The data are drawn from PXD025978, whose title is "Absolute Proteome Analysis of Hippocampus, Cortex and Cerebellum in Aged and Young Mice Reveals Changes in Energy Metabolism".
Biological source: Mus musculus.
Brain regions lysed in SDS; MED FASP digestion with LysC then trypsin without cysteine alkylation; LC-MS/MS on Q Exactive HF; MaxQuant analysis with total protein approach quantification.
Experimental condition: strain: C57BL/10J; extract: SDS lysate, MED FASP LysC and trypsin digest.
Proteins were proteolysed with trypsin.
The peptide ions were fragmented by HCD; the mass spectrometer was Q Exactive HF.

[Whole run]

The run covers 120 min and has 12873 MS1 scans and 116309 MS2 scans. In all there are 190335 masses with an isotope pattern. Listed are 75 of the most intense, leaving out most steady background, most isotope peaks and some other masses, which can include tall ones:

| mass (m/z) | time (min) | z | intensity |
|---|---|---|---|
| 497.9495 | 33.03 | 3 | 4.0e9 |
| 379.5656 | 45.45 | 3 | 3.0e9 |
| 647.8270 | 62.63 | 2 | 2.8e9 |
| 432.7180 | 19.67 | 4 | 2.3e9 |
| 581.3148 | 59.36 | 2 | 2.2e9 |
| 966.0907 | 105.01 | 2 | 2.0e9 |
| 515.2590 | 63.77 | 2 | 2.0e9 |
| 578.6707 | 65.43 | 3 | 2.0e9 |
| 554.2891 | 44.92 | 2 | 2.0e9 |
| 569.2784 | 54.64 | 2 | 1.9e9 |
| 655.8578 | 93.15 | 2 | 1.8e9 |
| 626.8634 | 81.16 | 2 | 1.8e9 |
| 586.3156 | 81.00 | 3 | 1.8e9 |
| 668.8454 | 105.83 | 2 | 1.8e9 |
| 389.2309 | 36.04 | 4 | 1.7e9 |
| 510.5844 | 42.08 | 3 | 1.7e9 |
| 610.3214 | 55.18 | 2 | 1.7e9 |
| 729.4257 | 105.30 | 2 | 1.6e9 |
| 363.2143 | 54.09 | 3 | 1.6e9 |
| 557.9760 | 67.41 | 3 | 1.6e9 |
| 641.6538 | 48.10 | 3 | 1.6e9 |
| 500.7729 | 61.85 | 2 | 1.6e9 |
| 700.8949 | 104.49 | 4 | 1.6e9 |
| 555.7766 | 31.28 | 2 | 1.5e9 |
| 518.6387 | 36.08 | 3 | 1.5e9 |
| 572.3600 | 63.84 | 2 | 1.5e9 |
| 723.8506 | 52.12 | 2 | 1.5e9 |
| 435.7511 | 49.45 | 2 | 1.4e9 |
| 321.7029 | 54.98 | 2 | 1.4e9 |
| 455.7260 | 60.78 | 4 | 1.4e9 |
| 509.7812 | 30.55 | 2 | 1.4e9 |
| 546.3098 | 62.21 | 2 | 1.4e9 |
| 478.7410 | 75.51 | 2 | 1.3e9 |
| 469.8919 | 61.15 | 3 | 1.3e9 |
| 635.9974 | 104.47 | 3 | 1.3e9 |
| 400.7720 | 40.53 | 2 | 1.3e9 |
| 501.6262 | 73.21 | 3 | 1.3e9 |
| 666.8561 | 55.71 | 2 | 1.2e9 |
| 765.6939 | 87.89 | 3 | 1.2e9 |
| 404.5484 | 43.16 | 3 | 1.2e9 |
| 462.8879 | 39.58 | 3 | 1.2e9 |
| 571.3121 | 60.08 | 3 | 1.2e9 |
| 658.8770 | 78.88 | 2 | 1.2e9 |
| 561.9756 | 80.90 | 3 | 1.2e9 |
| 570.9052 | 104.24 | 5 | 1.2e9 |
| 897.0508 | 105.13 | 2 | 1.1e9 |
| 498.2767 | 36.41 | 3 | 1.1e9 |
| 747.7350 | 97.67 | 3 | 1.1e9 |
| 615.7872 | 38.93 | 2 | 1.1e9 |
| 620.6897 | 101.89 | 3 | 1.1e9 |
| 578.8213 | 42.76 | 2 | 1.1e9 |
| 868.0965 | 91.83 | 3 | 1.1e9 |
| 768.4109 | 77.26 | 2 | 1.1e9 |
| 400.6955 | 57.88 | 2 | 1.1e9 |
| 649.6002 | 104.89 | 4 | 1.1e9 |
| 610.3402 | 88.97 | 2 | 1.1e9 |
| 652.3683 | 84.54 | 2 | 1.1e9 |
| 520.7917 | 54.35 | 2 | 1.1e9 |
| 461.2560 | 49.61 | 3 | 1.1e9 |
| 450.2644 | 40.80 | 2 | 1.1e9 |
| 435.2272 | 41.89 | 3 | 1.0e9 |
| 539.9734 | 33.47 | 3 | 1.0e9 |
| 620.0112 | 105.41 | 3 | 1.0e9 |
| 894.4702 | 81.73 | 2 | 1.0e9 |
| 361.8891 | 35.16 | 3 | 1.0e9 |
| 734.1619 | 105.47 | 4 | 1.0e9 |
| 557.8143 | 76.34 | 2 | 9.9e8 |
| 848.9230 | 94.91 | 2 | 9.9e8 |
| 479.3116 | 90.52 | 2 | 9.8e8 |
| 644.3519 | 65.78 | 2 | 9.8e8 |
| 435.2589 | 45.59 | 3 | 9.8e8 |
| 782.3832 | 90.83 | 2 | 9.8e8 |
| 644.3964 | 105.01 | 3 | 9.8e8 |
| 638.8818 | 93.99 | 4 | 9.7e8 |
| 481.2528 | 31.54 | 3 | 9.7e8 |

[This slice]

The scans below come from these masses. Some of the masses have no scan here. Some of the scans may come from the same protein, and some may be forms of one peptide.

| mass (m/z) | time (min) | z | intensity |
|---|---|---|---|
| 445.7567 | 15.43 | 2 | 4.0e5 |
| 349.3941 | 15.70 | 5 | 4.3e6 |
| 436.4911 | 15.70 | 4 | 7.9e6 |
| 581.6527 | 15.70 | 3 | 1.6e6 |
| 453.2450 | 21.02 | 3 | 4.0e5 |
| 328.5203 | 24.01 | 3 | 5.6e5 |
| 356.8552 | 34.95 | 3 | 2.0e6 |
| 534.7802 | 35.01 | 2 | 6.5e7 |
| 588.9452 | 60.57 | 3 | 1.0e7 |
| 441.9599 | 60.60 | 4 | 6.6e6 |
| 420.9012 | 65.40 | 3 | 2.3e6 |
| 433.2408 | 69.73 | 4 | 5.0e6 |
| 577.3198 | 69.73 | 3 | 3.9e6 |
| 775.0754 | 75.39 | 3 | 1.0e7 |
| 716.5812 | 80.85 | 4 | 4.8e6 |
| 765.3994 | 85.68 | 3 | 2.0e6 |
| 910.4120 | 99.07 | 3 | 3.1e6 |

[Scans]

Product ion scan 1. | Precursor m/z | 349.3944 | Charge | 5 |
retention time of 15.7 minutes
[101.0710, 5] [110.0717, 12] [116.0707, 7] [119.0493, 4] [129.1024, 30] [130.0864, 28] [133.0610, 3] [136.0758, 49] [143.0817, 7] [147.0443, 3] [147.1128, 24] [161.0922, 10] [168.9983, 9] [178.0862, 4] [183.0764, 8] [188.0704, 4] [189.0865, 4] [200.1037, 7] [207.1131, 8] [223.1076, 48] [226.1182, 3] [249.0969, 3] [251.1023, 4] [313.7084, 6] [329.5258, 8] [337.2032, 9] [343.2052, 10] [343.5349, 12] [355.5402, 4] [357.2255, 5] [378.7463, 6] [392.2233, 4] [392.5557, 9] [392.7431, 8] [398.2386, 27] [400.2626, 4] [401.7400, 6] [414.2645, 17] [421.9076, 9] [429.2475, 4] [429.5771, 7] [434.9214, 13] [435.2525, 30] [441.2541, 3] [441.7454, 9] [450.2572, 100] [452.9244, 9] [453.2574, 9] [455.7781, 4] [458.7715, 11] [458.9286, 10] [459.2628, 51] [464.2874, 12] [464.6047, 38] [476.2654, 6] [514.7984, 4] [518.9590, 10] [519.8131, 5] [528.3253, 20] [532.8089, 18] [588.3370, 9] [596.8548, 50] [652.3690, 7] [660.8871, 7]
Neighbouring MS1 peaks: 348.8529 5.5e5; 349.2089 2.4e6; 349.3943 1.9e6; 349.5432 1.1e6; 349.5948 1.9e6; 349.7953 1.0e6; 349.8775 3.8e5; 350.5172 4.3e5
Top candidate: TSYAQHQQVRQIRK (near certain)
Source protein: Small ribosomal subunit protein eS1 (Rps3a, P97351)
Assignments: 101.0710 -> Q immonium | 110.0717 -> H immonium | 129.1024 -> y1-H2O | 130.0864 -> y1-NH3 | 136.0758 -> Y immonium | 147.1128 -> y1 | 161.0922 -> a2 | 189.0865 -> b2 | 398.2386 -> y9^3 | 400.2626 -> y6^2 | 455.7781 -> y7-NH3^2 | 464.6047 -> y11^3 | 518.9590 -> y12^3 | 519.8131 -> y8-NH3^2 | 528.3253 -> y8^2 | 588.3370 -> y9-NH3^2 | 596.8548 -> y9^2 | 652.3690 -> y10-NH3^2 | 660.8871 -> y10^2

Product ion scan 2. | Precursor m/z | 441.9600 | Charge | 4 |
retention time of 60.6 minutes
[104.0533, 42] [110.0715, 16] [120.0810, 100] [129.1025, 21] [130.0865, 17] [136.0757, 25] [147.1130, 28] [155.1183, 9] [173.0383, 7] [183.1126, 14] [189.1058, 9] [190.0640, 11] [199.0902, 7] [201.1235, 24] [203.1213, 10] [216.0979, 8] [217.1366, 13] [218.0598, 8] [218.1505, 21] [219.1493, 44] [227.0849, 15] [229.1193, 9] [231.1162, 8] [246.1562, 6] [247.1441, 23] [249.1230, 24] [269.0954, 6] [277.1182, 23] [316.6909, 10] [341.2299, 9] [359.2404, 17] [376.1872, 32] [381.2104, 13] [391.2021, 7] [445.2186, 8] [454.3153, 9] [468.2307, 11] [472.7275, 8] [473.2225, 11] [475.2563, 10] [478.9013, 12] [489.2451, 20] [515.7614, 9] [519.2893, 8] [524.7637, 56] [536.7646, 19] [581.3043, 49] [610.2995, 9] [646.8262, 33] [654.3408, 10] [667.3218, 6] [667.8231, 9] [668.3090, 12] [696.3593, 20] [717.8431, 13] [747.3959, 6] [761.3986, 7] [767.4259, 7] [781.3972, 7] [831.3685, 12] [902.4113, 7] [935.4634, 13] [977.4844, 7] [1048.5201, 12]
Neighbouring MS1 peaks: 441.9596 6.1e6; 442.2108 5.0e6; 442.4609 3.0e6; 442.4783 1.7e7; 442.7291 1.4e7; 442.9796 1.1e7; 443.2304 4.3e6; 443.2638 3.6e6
Top candidate: NCLTNFHGMDLTRDK (near certain)
Source protein: Small ribosomal subunit protein eS1 (Rps3a, P97351)
Assignments: 104.0533 -> M immonium | 110.0715 -> H immonium | 120.0810 -> F immonium | 129.1025 -> y1-H2O | 130.0865 -> y1-NH3 | 147.1130 -> y1 | 190.0640 -> a2 | 218.0598 -> b2 | 316.6909 -> y5^2 | 445.2186 -> y11^3 | 468.2307 -> y8^2 | 478.9013 -> y12^3 | 519.2893 -> y4 | 536.7646 -> y9^2 | 610.2995 -> y10^2 | 667.3218 -> y11^2 | 667.8231 -> y11^2 iso1 | 717.8431 -> y12^2 | 747.3959 -> y6 | 935.4634 -> y8
Probable second peptide in the scan: VFEVMLATDRSHYAK (4+, m/z 442.48): 218.1505 -> y2 | 247.1441 -> b2 | 376.1872 -> b3 | 475.2563 -> b4 | 977.4844 -> y8 | 1048.5201 -> y9

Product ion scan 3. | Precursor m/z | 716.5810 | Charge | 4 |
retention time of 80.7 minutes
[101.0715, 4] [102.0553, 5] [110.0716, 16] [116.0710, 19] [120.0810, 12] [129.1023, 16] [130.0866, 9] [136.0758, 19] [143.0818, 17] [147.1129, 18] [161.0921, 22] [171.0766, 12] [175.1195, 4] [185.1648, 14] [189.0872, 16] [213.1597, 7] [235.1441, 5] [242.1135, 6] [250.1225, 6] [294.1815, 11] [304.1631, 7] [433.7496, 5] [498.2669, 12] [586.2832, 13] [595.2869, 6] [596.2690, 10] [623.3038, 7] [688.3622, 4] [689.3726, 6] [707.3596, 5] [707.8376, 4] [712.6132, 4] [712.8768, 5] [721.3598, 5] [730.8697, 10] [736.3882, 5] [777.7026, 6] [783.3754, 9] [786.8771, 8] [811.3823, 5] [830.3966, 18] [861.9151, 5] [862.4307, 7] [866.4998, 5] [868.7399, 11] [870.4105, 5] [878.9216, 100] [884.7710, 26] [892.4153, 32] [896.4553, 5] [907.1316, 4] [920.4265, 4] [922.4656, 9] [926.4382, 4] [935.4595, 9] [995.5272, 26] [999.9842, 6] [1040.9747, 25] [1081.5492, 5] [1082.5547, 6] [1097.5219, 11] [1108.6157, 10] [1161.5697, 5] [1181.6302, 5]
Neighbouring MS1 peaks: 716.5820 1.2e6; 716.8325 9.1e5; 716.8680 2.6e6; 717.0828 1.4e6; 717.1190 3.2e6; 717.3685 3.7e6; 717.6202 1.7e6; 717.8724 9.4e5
Top candidate: STAGDTHLGGEDFDNRMVSHLAEEFK (very likely)
Source protein: Heat shock-related 70 kDa protein 2 (Hspa2, P17156)
Assignments: 102.0553 -> E immonium | 110.0716 -> H immonium | 120.0810 -> F immonium | 129.1023 -> y1-H2O | 130.0866 -> y1-NH3 | 147.1129 -> y1 | 161.0921 -> a2 | 171.0766 -> b2-H2O | 189.0872 -> b2 | 242.1135 -> b3-H2O | 294.1815 -> y2 | 623.3038 -> y5 | 730.8697 -> y12^2 | 736.3882 -> y6 | 777.7026 -> y20^3 | 811.3823 -> y21^3 | 861.9151 -> y14^2 | 868.7399 -> y23^3 | 892.4153 -> y24^3 | 1040.9747 -> y18^2 | 1097.5219 -> y19^2

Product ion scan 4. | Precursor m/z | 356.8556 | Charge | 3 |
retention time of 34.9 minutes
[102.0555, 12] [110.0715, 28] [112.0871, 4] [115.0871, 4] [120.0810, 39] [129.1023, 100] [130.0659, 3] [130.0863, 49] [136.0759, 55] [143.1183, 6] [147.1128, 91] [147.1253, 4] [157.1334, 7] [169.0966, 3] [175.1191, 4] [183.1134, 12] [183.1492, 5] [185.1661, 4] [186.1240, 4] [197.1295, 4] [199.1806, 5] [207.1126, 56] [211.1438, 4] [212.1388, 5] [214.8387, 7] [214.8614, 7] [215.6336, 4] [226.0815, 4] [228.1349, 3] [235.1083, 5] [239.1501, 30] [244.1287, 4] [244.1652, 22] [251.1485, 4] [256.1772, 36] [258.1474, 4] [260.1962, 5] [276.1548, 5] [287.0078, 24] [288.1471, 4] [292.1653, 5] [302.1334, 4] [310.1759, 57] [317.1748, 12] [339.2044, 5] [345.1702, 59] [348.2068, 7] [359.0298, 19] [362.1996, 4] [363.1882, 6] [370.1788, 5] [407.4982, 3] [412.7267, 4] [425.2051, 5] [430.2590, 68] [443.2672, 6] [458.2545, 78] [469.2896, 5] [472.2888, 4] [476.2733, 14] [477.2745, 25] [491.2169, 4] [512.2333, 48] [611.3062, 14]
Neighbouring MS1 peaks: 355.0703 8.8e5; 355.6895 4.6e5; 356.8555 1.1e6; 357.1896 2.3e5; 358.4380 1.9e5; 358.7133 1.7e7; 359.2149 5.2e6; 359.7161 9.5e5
Top candidate: RMGIVSDYK (near certain)
Source protein: Ubiquitin-like modifier-activating enzyme 5 (Uba5, Q8VE47)
Assignments: 112.0871 -> R-NH3 immonium | 129.1023 -> y1-H2O | 130.0863 -> y1-NH3 | 136.0759 -> Y immonium | 147.1128 -> y1 | 288.1471 -> b2 | 292.1653 -> y2-H2O | 302.1334 -> VSD internal | 310.1759 -> y2 | 317.1748 -> a3 | 345.1702 -> b3 | 425.2051 -> y3 | 430.2590 -> a4 | 458.2545 -> b4 | 512.2333 -> y4 | 611.3062 -> y5

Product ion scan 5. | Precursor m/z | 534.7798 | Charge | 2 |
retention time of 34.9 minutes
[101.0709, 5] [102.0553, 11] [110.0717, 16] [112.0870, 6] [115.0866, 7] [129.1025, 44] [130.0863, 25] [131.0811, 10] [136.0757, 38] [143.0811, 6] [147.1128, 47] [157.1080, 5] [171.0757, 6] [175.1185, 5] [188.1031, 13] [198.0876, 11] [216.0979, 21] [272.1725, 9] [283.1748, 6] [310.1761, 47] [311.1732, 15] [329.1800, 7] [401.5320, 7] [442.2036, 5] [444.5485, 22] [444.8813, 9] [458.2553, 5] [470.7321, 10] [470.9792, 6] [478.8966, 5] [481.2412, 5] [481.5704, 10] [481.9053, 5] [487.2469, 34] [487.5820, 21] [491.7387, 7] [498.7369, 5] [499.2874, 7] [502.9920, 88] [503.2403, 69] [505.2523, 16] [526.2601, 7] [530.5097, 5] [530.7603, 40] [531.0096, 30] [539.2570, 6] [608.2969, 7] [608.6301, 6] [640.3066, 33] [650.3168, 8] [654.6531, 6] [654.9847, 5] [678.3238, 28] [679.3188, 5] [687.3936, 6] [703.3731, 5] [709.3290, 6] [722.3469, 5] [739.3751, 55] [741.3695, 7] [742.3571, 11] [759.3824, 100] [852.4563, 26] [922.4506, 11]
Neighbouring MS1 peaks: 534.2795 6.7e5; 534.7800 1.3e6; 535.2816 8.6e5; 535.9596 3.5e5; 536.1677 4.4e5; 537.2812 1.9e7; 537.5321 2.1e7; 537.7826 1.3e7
The same neutral mass as scan 4, in a different charge state and at about the same time. Recurring here: scan 4's b4, y1 and y2.
Top candidate: RMGIVSDYK (very likely)
Source protein: Ubiquitin-like modifier-activating enzyme 5 (Uba5, Q8VE47)
Assignments: 112.0870 -> R-NH3 immonium | 129.1025 -> y1-H2O | 130.0863 -> y1-NH3 | 136.0757 -> Y immonium | 147.1128 -> y1 | 310.1761 -> y2 | 458.2553 -> b4 | 741.3695 -> b7-H2O | 742.3571 -> b7-NH3 | 759.3824 -> b7 | 922.4506 -> b8

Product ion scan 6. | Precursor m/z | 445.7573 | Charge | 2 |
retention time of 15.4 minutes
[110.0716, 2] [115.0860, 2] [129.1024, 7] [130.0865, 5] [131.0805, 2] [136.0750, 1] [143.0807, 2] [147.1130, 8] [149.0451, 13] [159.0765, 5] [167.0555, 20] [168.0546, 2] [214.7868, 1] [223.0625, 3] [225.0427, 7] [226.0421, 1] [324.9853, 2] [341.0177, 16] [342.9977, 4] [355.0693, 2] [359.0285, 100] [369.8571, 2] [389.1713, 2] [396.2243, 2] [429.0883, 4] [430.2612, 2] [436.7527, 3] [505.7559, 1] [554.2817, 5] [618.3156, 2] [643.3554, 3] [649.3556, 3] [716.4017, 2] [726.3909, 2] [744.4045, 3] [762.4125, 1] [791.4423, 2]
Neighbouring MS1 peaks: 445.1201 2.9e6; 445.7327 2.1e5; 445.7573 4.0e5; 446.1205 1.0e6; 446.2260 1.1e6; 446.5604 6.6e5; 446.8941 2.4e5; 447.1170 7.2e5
Top candidate: VTRTQGTK (toss-up)
Source protein: Small ribosomal subunit protein eS1 (Rps3a, P97351), if the peptide is right
Assignments: 129.1024 -> y1-H2O | 130.0865 -> y1-NH3 | 147.1130 -> y1 | 396.2243 -> y7^2 | 436.7527 -> p-H2O^2 | 643.3554 -> b6 | 726.3909 -> b7-H2O | 744.4045 -> b7 | 791.4423 -> y7

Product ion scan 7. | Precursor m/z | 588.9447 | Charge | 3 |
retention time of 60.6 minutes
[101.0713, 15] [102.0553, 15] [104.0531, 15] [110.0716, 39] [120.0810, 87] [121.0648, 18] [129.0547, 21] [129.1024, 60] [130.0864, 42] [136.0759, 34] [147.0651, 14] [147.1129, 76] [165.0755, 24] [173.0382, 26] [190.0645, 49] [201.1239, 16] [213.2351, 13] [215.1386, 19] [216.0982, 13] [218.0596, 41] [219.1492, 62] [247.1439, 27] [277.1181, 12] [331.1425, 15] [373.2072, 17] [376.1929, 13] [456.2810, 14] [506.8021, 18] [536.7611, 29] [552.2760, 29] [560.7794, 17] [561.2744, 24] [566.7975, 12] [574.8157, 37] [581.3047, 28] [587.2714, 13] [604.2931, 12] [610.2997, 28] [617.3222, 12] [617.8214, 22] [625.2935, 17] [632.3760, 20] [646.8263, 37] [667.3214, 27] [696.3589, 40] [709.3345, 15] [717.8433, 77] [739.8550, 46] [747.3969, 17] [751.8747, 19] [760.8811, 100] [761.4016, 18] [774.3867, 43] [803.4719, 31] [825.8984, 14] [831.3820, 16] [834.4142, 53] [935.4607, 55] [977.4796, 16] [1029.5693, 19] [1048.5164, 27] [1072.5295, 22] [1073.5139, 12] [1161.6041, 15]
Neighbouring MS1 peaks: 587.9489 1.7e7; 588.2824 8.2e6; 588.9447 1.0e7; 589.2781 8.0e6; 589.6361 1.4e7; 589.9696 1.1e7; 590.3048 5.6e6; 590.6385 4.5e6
Same neutral mass as scan 2, at another charge and at about the same time. Recurring here: scan 2's b2, y1, y6, y8, y9^2, y10^2, y11^2 and y12^2.
Top candidate: NCLTNFHGMDLTRDK (near certain)
Source protein: Small ribosomal subunit protein eS1 (Rps3a, P97351)
Assignments: 104.0531 -> M immonium | 110.0716 -> H immonium | 120.0810 -> F immonium | 129.1024 -> y1-H2O | 130.0864 -> y1-NH3 | 147.1129 -> y1 | 190.0645 -> a2 | 218.0596 -> b2 | 331.1425 -> b3 | 536.7611 -> y9^2 | 610.2997 -> y10^2 | 632.3760 -> y5 | 667.3214 -> y11^2 | 709.3345 -> y12-NH3^2 | 717.8433 -> y12^2 | 747.3969 -> y6 | 774.3867 -> y13^2 | 825.8984 -> y14^2 | 935.4607 -> y8 | 1072.5295 -> y9
Probable second peptide in the scan: VFEVMLATDRSHYAK (3+, m/z 589.64): 247.1439 -> b2 | 761.4016 -> y6 | 977.4796 -> y8 | 1048.5164 -> y9 | 1161.6041 -> y10

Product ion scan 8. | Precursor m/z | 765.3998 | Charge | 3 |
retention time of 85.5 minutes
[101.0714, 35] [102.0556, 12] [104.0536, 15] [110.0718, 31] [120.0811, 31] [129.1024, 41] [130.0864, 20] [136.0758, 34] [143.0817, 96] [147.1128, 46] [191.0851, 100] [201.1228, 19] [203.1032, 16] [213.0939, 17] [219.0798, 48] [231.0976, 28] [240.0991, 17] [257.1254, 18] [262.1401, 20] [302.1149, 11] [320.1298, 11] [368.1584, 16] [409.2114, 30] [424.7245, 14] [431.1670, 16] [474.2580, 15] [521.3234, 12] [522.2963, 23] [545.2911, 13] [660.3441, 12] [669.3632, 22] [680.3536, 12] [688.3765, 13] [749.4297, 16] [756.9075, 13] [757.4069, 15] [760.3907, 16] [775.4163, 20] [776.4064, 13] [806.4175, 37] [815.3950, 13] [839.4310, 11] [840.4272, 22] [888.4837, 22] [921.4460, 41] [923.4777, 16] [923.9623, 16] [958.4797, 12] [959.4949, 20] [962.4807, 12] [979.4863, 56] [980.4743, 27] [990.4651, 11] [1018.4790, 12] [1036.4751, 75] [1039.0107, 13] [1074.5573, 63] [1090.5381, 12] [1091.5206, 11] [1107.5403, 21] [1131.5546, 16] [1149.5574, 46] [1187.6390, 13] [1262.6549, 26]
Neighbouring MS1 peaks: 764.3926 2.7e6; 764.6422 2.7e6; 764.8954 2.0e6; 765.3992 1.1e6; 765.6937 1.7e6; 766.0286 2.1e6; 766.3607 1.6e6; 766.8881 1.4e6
Top candidate: GRVFEVSLADLQN[Deamidated]DEVAFRK (likely)
Source protein: Small ribosomal subunit protein eS1 (Rps3a, P97351), if the peptide is right
Assignments: 101.0714 -> Q immonium | 102.0556 -> E immonium | 120.0811 -> F immonium | 129.1024 -> y1-H2O | 130.0864 -> y1-NH3 | 147.1128 -> y1 | 521.3234 -> y4 | 688.3765 -> b6 | 749.4297 -> y6 | 757.4069 -> b7-H2O | 760.3907 -> y13^2 | 775.4163 -> b7 | 888.4837 -> b8 | 979.4863 -> y8 | 1074.5573 -> b10 | 1107.5403 -> y9 | 1187.6390 -> b11

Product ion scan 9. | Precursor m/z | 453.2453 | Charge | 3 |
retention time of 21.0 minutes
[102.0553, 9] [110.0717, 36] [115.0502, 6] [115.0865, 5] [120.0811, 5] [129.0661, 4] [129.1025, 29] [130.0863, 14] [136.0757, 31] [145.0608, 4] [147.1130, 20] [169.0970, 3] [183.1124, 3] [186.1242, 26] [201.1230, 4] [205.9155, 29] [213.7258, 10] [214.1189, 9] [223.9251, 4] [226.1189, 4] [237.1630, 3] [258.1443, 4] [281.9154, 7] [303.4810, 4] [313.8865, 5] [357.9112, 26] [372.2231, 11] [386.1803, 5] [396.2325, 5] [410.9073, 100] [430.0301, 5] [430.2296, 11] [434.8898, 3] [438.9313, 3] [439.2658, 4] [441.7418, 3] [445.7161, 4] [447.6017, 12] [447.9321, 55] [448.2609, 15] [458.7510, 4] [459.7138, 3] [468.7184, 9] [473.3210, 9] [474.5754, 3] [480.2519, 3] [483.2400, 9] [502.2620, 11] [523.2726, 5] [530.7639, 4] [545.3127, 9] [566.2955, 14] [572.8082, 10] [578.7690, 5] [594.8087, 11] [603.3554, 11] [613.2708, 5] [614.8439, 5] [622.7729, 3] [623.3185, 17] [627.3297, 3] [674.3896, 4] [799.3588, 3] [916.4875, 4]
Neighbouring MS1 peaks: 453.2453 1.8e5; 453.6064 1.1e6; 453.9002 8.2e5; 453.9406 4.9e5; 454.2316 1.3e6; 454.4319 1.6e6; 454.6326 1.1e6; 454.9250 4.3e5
Top candidate: NVVENQAAARTGK (near certain)
Source protein: Next to BRCA1 gene 1 protein (Nbr1, P97432)
Assignments: 102.0553 -> E immonium | 129.1025 -> y1-H2O | 130.0863 -> y1-NH3 | 147.1130 -> y1 | 186.1242 -> a2 | 214.1189 -> b2 | 458.7510 -> y9^2 | 523.2726 -> y10^2 | 572.8082 -> y11^2 | 603.3554 -> y6 | 674.3896 -> y7 | 916.4875 -> y9

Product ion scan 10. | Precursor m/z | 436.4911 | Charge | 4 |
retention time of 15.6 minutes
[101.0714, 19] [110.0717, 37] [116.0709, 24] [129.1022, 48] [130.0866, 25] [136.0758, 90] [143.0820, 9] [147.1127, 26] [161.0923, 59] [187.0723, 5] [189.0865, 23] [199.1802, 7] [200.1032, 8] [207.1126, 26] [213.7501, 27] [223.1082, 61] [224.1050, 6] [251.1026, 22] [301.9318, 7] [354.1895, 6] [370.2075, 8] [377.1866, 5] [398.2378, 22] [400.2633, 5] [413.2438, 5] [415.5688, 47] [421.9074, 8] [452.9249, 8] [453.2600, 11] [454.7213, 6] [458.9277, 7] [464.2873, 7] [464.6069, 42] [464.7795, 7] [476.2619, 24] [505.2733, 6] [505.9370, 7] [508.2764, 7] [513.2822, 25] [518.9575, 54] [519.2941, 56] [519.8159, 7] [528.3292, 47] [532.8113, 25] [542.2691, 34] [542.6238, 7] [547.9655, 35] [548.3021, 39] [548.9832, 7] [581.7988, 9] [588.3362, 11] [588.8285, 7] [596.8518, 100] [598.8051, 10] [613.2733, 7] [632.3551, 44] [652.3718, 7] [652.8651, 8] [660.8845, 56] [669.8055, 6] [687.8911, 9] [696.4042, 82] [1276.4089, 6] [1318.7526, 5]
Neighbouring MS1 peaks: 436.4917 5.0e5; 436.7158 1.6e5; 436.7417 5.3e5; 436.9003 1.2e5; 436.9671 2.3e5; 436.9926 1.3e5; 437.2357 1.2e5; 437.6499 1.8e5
The same neutral mass as scan 1, at another charge and at about the same time. Recurring here: that scan's y1, y6^2, y8^2, y9^2, y9^3, y10^2, y11^3 and y12^3.
Top candidate: TSYAQHQQVRQIRK (near certain)
Source protein: Small ribosomal subunit protein eS1 (Rps3a, P97351)
Assignments: 101.0714 -> Q immonium | 110.0717 -> H immonium | 129.1022 -> y1-H2O | 130.0866 -> y1-NH3 | 136.0758 -> Y immonium | 147.1127 -> y1 | 161.0923 -> a2 | 189.0865 -> b2 | 200.1032 -> AQ internal | 223.1082 -> SY-CO internal | 251.1026 -> SY internal | 398.2378 -> y9^3 | 400.2633 -> y6^2 | 464.2873 -> y7^2 | 464.6069 -> y11^3 | 518.9575 -> y12^3 | 519.2941 -> y12^3 iso1 | 519.8159 -> y8-NH3^2 | 528.3292 -> y8^2 | 547.9655 -> y13^3 | 548.3021 -> y13^3 iso1 | 588.3362 -> y9-NH3^2 | 596.8518 -> y9^2 | 652.3718 -> y10-NH3^2 | 660.8845 -> y10^2 | 687.8911 -> y11-NH3^2 | 696.4042 -> y11^2

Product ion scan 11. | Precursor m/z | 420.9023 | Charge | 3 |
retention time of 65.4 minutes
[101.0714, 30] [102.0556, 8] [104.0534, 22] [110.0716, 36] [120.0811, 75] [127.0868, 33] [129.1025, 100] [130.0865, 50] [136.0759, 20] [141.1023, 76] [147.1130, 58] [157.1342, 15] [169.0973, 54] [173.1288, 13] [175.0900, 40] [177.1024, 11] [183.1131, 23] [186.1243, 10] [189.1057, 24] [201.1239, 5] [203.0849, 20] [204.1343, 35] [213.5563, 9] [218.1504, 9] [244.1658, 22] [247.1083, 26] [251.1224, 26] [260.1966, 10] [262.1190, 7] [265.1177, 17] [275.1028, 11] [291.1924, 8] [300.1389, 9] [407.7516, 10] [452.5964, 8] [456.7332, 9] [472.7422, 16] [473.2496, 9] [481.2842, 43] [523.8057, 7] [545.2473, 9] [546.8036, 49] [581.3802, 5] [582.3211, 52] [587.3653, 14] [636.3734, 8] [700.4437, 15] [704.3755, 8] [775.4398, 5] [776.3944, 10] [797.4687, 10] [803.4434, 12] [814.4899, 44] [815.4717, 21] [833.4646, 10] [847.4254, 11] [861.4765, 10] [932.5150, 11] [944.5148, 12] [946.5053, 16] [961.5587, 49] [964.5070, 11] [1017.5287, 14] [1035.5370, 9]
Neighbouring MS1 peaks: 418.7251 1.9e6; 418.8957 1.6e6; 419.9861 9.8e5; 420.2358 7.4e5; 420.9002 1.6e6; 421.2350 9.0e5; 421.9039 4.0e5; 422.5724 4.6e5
Top candidate: PAMFNIRNIGK (near certain)
Source protein: Small ribosomal subunit protein eS1 (Rps3a, P97351)
Assignments: 104.0534 -> M immonium | 120.0811 -> F immonium | 129.1025 -> y1-H2O | 130.0865 -> y1-NH3 | 141.1023 -> a2 | 147.1130 -> y1 | 169.0973 -> b2 | 175.0900 -> AM-CO internal | 186.1243 -> y2-H2O | 203.0849 -> AM internal | 204.1343 -> y2 | 262.1190 -> FN internal | 300.1389 -> b3 | 407.7516 -> y7^2 | 472.7422 -> b8^2 | 481.2842 -> y8^2 | 546.8036 -> y9^2 | 582.3211 -> y10^2 | 587.3653 -> y5 | 700.4437 -> y6 | 797.4687 -> y7-NH3 | 814.4899 -> y7 | 961.5587 -> y8

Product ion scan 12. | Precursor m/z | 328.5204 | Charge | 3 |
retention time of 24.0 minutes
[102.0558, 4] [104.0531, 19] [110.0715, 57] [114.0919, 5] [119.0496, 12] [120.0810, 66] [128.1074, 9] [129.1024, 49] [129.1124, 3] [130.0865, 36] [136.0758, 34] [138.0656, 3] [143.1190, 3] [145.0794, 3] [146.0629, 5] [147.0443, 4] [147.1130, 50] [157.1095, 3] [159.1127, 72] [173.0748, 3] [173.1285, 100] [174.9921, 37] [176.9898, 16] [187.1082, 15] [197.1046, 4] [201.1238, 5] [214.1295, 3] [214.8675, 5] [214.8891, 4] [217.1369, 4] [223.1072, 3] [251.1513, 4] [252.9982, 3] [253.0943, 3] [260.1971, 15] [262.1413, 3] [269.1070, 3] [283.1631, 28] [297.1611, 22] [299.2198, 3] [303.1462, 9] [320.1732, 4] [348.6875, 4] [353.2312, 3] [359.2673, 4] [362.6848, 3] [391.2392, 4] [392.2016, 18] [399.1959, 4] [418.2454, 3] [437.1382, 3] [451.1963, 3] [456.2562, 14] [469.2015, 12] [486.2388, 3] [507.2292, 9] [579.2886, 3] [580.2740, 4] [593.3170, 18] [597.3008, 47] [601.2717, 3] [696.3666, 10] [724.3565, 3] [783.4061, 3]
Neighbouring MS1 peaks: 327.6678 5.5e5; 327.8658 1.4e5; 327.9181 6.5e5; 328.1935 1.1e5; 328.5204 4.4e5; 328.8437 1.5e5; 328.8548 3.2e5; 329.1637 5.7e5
Top candidate: GRLEHMLK (near certain)
Source protein: Asparaginyl-tRNA synthetase (Nars2, Q8BGV0)
Assignments: 102.0558 -> E immonium | 104.0531 -> M immonium | 110.0715 -> H immonium | 129.1024 -> y1-H2O | 129.1124 -> R immonium | 130.0865 -> y1-NH3 | 147.1130 -> y1 | 197.1046 -> b2-NH3 | 214.1295 -> b2 | 260.1971 -> y2 | 297.1611 -> b5^2 | 299.2198 -> a3 | 362.6848 -> b6^2 | 391.2392 -> y3 | 456.2562 -> b4 | 593.3170 -> b5 | 696.3666 -> a6 | 724.3565 -> b6

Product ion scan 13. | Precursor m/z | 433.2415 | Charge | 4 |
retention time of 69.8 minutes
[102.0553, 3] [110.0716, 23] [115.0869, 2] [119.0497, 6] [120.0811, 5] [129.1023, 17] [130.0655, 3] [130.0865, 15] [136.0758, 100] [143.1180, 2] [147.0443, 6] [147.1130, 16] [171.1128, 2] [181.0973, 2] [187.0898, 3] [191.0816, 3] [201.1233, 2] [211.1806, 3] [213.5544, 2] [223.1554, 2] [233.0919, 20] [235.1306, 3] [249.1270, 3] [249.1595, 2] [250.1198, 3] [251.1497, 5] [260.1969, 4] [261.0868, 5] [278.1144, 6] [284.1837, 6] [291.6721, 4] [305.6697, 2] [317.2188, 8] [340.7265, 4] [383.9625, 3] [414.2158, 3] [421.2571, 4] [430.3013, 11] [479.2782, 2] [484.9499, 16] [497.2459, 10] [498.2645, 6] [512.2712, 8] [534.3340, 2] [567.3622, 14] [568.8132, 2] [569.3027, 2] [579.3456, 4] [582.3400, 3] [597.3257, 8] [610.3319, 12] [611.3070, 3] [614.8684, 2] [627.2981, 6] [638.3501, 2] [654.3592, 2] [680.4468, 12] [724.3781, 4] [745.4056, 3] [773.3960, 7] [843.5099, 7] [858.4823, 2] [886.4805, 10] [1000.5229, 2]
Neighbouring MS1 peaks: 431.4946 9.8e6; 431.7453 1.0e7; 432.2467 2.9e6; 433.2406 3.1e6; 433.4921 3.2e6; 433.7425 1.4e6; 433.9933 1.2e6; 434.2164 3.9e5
Top candidate: YNPRDQLYLHIGLK (near certain)
Source protein: Neuroligin-3 (Nlgn3, Q8BYM5)
Assignments: 110.0716 -> H immonium | 129.1023 -> y1-H2O | 130.0865 -> y1-NH3 | 136.0758 -> Y immonium | 143.1180 -> IG-CO internal | 147.1130 -> y1 | 171.1128 -> IG internal | 223.1554 -> LH-CO internal | 250.1198 -> a2 | 251.1497 -> LH internal | 260.1969 -> y2 | 261.0868 -> b2-NH3 | 278.1144 -> b2 | 284.1837 -> y5^2 | 317.2188 -> y3 | 340.7265 -> y6^2 | 414.2158 -> YLH internal | 421.2571 -> LHIG internal | 430.3013 -> y4 | 484.9499 -> y12^3 | 497.2459 -> PRDQ internal | 567.3622 -> y5 | 610.3319 -> PRDQL internal | 680.4468 -> y6 | 773.3960 -> PRDQLY internal | 843.5099 -> y7

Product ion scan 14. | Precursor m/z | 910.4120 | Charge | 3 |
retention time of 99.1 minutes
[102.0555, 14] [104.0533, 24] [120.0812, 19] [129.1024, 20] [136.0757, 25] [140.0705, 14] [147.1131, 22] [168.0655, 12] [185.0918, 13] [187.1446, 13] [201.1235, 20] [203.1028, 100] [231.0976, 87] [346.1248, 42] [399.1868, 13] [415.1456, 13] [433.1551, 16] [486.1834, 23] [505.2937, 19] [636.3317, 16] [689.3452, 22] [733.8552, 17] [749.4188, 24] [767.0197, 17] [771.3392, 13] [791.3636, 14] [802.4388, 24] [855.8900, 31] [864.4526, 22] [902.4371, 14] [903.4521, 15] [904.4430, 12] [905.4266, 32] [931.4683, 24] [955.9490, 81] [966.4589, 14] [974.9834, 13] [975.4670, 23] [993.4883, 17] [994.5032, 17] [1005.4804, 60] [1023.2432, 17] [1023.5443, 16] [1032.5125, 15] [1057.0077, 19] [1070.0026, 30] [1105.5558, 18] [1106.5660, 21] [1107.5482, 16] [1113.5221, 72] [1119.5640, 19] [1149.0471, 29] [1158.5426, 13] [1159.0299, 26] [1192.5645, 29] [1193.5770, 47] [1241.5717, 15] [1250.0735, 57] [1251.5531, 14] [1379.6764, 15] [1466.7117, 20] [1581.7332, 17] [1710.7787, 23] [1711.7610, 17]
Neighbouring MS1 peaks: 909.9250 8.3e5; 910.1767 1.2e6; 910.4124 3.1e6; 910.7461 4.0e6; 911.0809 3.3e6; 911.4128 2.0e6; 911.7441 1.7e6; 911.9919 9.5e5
Top candidate: TEDSASEVTVEDSGESLEDLMARMK (near certain)
Source protein: Ubiquitin-like modifier-activating enzyme 5 (Uba5, Q8VE47)
Assignments: 102.0555 -> E immonium | 104.0533 -> M immonium | 129.1024 -> y1-H2O | 147.1131 -> y1 | 201.1235 -> VT internal | 203.1028 -> a2 | 231.0976 -> b2 | 346.1248 -> b3 | 415.1456 -> b4-H2O | 433.1551 -> b4 | 486.1834 -> b5-H2O | 505.2937 -> y4 | 636.3317 -> y5 | 733.8552 -> y13^2 | 749.4188 -> y6 | 791.3636 -> y14^2 | 855.8900 -> y15^2 | 864.4526 -> y7 | 905.4266 -> y16^2 | 955.9490 -> y17^2 | 975.4670 -> y8-H2O | 993.4883 -> y8 | 1005.4804 -> y18^2 | 1070.0026 -> y19^2 | 1106.5660 -> y9 | 1113.5221 -> y20^2 | 1149.0471 -> y21^2 | 1192.5645 -> y22^2 | 1241.5717 -> y23-NH3^2 | 1250.0735 -> y23^2 | 1379.6764 -> y12 | 1466.7117 -> y13 | 1581.7332 -> y14 | 1710.7787 -> y15

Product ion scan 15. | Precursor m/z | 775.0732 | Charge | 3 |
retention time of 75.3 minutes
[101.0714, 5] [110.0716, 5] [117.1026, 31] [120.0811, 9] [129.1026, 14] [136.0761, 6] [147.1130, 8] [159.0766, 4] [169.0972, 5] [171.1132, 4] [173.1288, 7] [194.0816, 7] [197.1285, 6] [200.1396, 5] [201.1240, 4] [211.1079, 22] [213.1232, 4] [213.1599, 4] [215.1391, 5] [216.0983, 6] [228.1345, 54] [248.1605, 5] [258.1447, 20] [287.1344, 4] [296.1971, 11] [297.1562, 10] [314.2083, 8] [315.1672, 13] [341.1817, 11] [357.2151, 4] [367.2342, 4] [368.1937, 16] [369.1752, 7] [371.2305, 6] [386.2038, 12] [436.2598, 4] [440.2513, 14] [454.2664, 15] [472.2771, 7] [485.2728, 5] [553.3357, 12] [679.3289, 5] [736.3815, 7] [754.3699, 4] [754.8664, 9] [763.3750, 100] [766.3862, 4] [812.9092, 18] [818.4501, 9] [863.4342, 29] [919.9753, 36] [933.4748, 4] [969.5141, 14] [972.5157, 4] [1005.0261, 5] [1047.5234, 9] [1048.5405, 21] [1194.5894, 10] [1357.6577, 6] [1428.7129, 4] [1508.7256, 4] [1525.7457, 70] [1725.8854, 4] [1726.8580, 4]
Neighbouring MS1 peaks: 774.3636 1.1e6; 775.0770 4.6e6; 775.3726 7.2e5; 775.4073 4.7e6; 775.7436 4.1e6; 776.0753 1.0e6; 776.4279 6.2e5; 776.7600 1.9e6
Top candidate: VQSAVITVPAYFNDSQRQATK (near certain)
Source protein: Heat shock-related 70 kDa protein 2 (Hspa2, P17156)
Assignments: 101.0714 -> Q immonium | 120.0811 -> F immonium | 129.1026 -> y1-H2O | 136.0761 -> Y immonium | 147.1130 -> y1 | 159.0766 -> SA internal | 169.0972 -> PA internal | 171.1132 -> AV internal | 173.1288 -> TV-CO internal | 197.1285 -> VP internal | 200.1396 -> a2 | 201.1240 -> TV internal | 211.1079 -> b2-NH3 | 213.1599 -> VI internal | 215.1391 -> IT internal | 216.0983 -> QS internal | 228.1345 -> b2 | 248.1605 -> y2 | 258.1447 -> SAV internal | 287.1344 -> QSA internal | 296.1971 -> VIT-H2O internal | 297.1562 -> b3-H2O | 314.2083 -> VIT internal | 315.1672 -> b3 | 368.1937 -> b4-H2O | 369.1752 -> b4-NH3 | 371.2305 -> SAVI internal | 386.2038 -> b4 | 485.2728 -> b5 | 679.3289 -> y11^2 | 754.3699 -> y13-H2O^2 | 754.8664 -> y13-NH3^2 | 763.3750 -> y13^2 | 812.9092 -> y14^2 | 818.4501 -> y7 | 863.4342 -> y15^2 | 919.9753 -> y16^2 | 933.4748 -> y8 | 969.5141 -> y17^2 | 1005.0261 -> y18^2 | 1047.5234 -> y9 | 1048.5405 -> y19^2 | 1194.5894 -> y10 | 1357.6577 -> y11 | 1508.7256 -> y13-NH3 | 1525.7457 -> y13

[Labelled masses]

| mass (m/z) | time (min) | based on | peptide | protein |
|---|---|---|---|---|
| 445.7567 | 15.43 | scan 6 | VTRTQGTK (uncertain) | Rps3a, if the peptide is right |
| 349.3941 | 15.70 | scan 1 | TSYAQHQQVRQIRK | Rps3a |
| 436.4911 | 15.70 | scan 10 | TSYAQHQQVRQIRK | Rps3a |
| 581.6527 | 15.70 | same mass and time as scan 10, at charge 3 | TSYAQHQQVRQIRK | Rps3a |
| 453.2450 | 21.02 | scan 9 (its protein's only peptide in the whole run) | NVVENQAAARTGK | Nbr1 (rests on one peptide) |
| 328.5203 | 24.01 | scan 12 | GRLEHMLK | Nars2 |
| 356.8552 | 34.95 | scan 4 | RMGIVSDYK | Uba5 |
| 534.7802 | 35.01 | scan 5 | RMGIVSDYK | Uba5 |
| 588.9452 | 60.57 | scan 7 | NCLTNFHGMDLTRDK | Rps3a |
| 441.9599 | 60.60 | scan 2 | NCLTNFHGMDLTRDK | Rps3a |
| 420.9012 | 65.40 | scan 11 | PAMFNIRNIGK | Rps3a |
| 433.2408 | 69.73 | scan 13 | YNPRDQLYLHIGLK | Nlgn3 |
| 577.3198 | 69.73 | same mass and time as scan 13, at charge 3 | YNPRDQLYLHIGLK | Nlgn3 |
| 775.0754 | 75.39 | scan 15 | VQSAVITVPAYFNDSQRQATK | Hspa2 |
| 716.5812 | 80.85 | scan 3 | STAGDTHLGGEDFDNRMVSHLAEEFK | Hspa2 |
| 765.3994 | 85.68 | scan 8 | GRVFEVSLADLQN[Deamidated]DEVAFRK (uncertain) | Rps3a, if the peptide is right |
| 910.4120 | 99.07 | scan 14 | TEDSASEVTVEDSGESLEDLMARMK | Uba5 |

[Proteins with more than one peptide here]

- Scans 1, 2, 7, 10 and 11: 3 peptides of Small ribosomal subunit protein eS1 (Rps3a, P97351). These scans cover residues 36-46, 95-109 and 153-166 of its 264 residues. Scans 6 and 8 may belong here too.
- Scans 3 and 15: 2 peptides of Heat shock-related 70 kDa protein 2 (Hspa2, P17156). These scans cover residues 140-160 and 224-249 of its 633 residues.
- Scans 4, 5 and 14: 2 peptides of Ubiquitin-like modifier-activating enzyme 5 (Uba5, Q8VE47). These scans cover residues 59-67 and 377-401 of its 403 residues.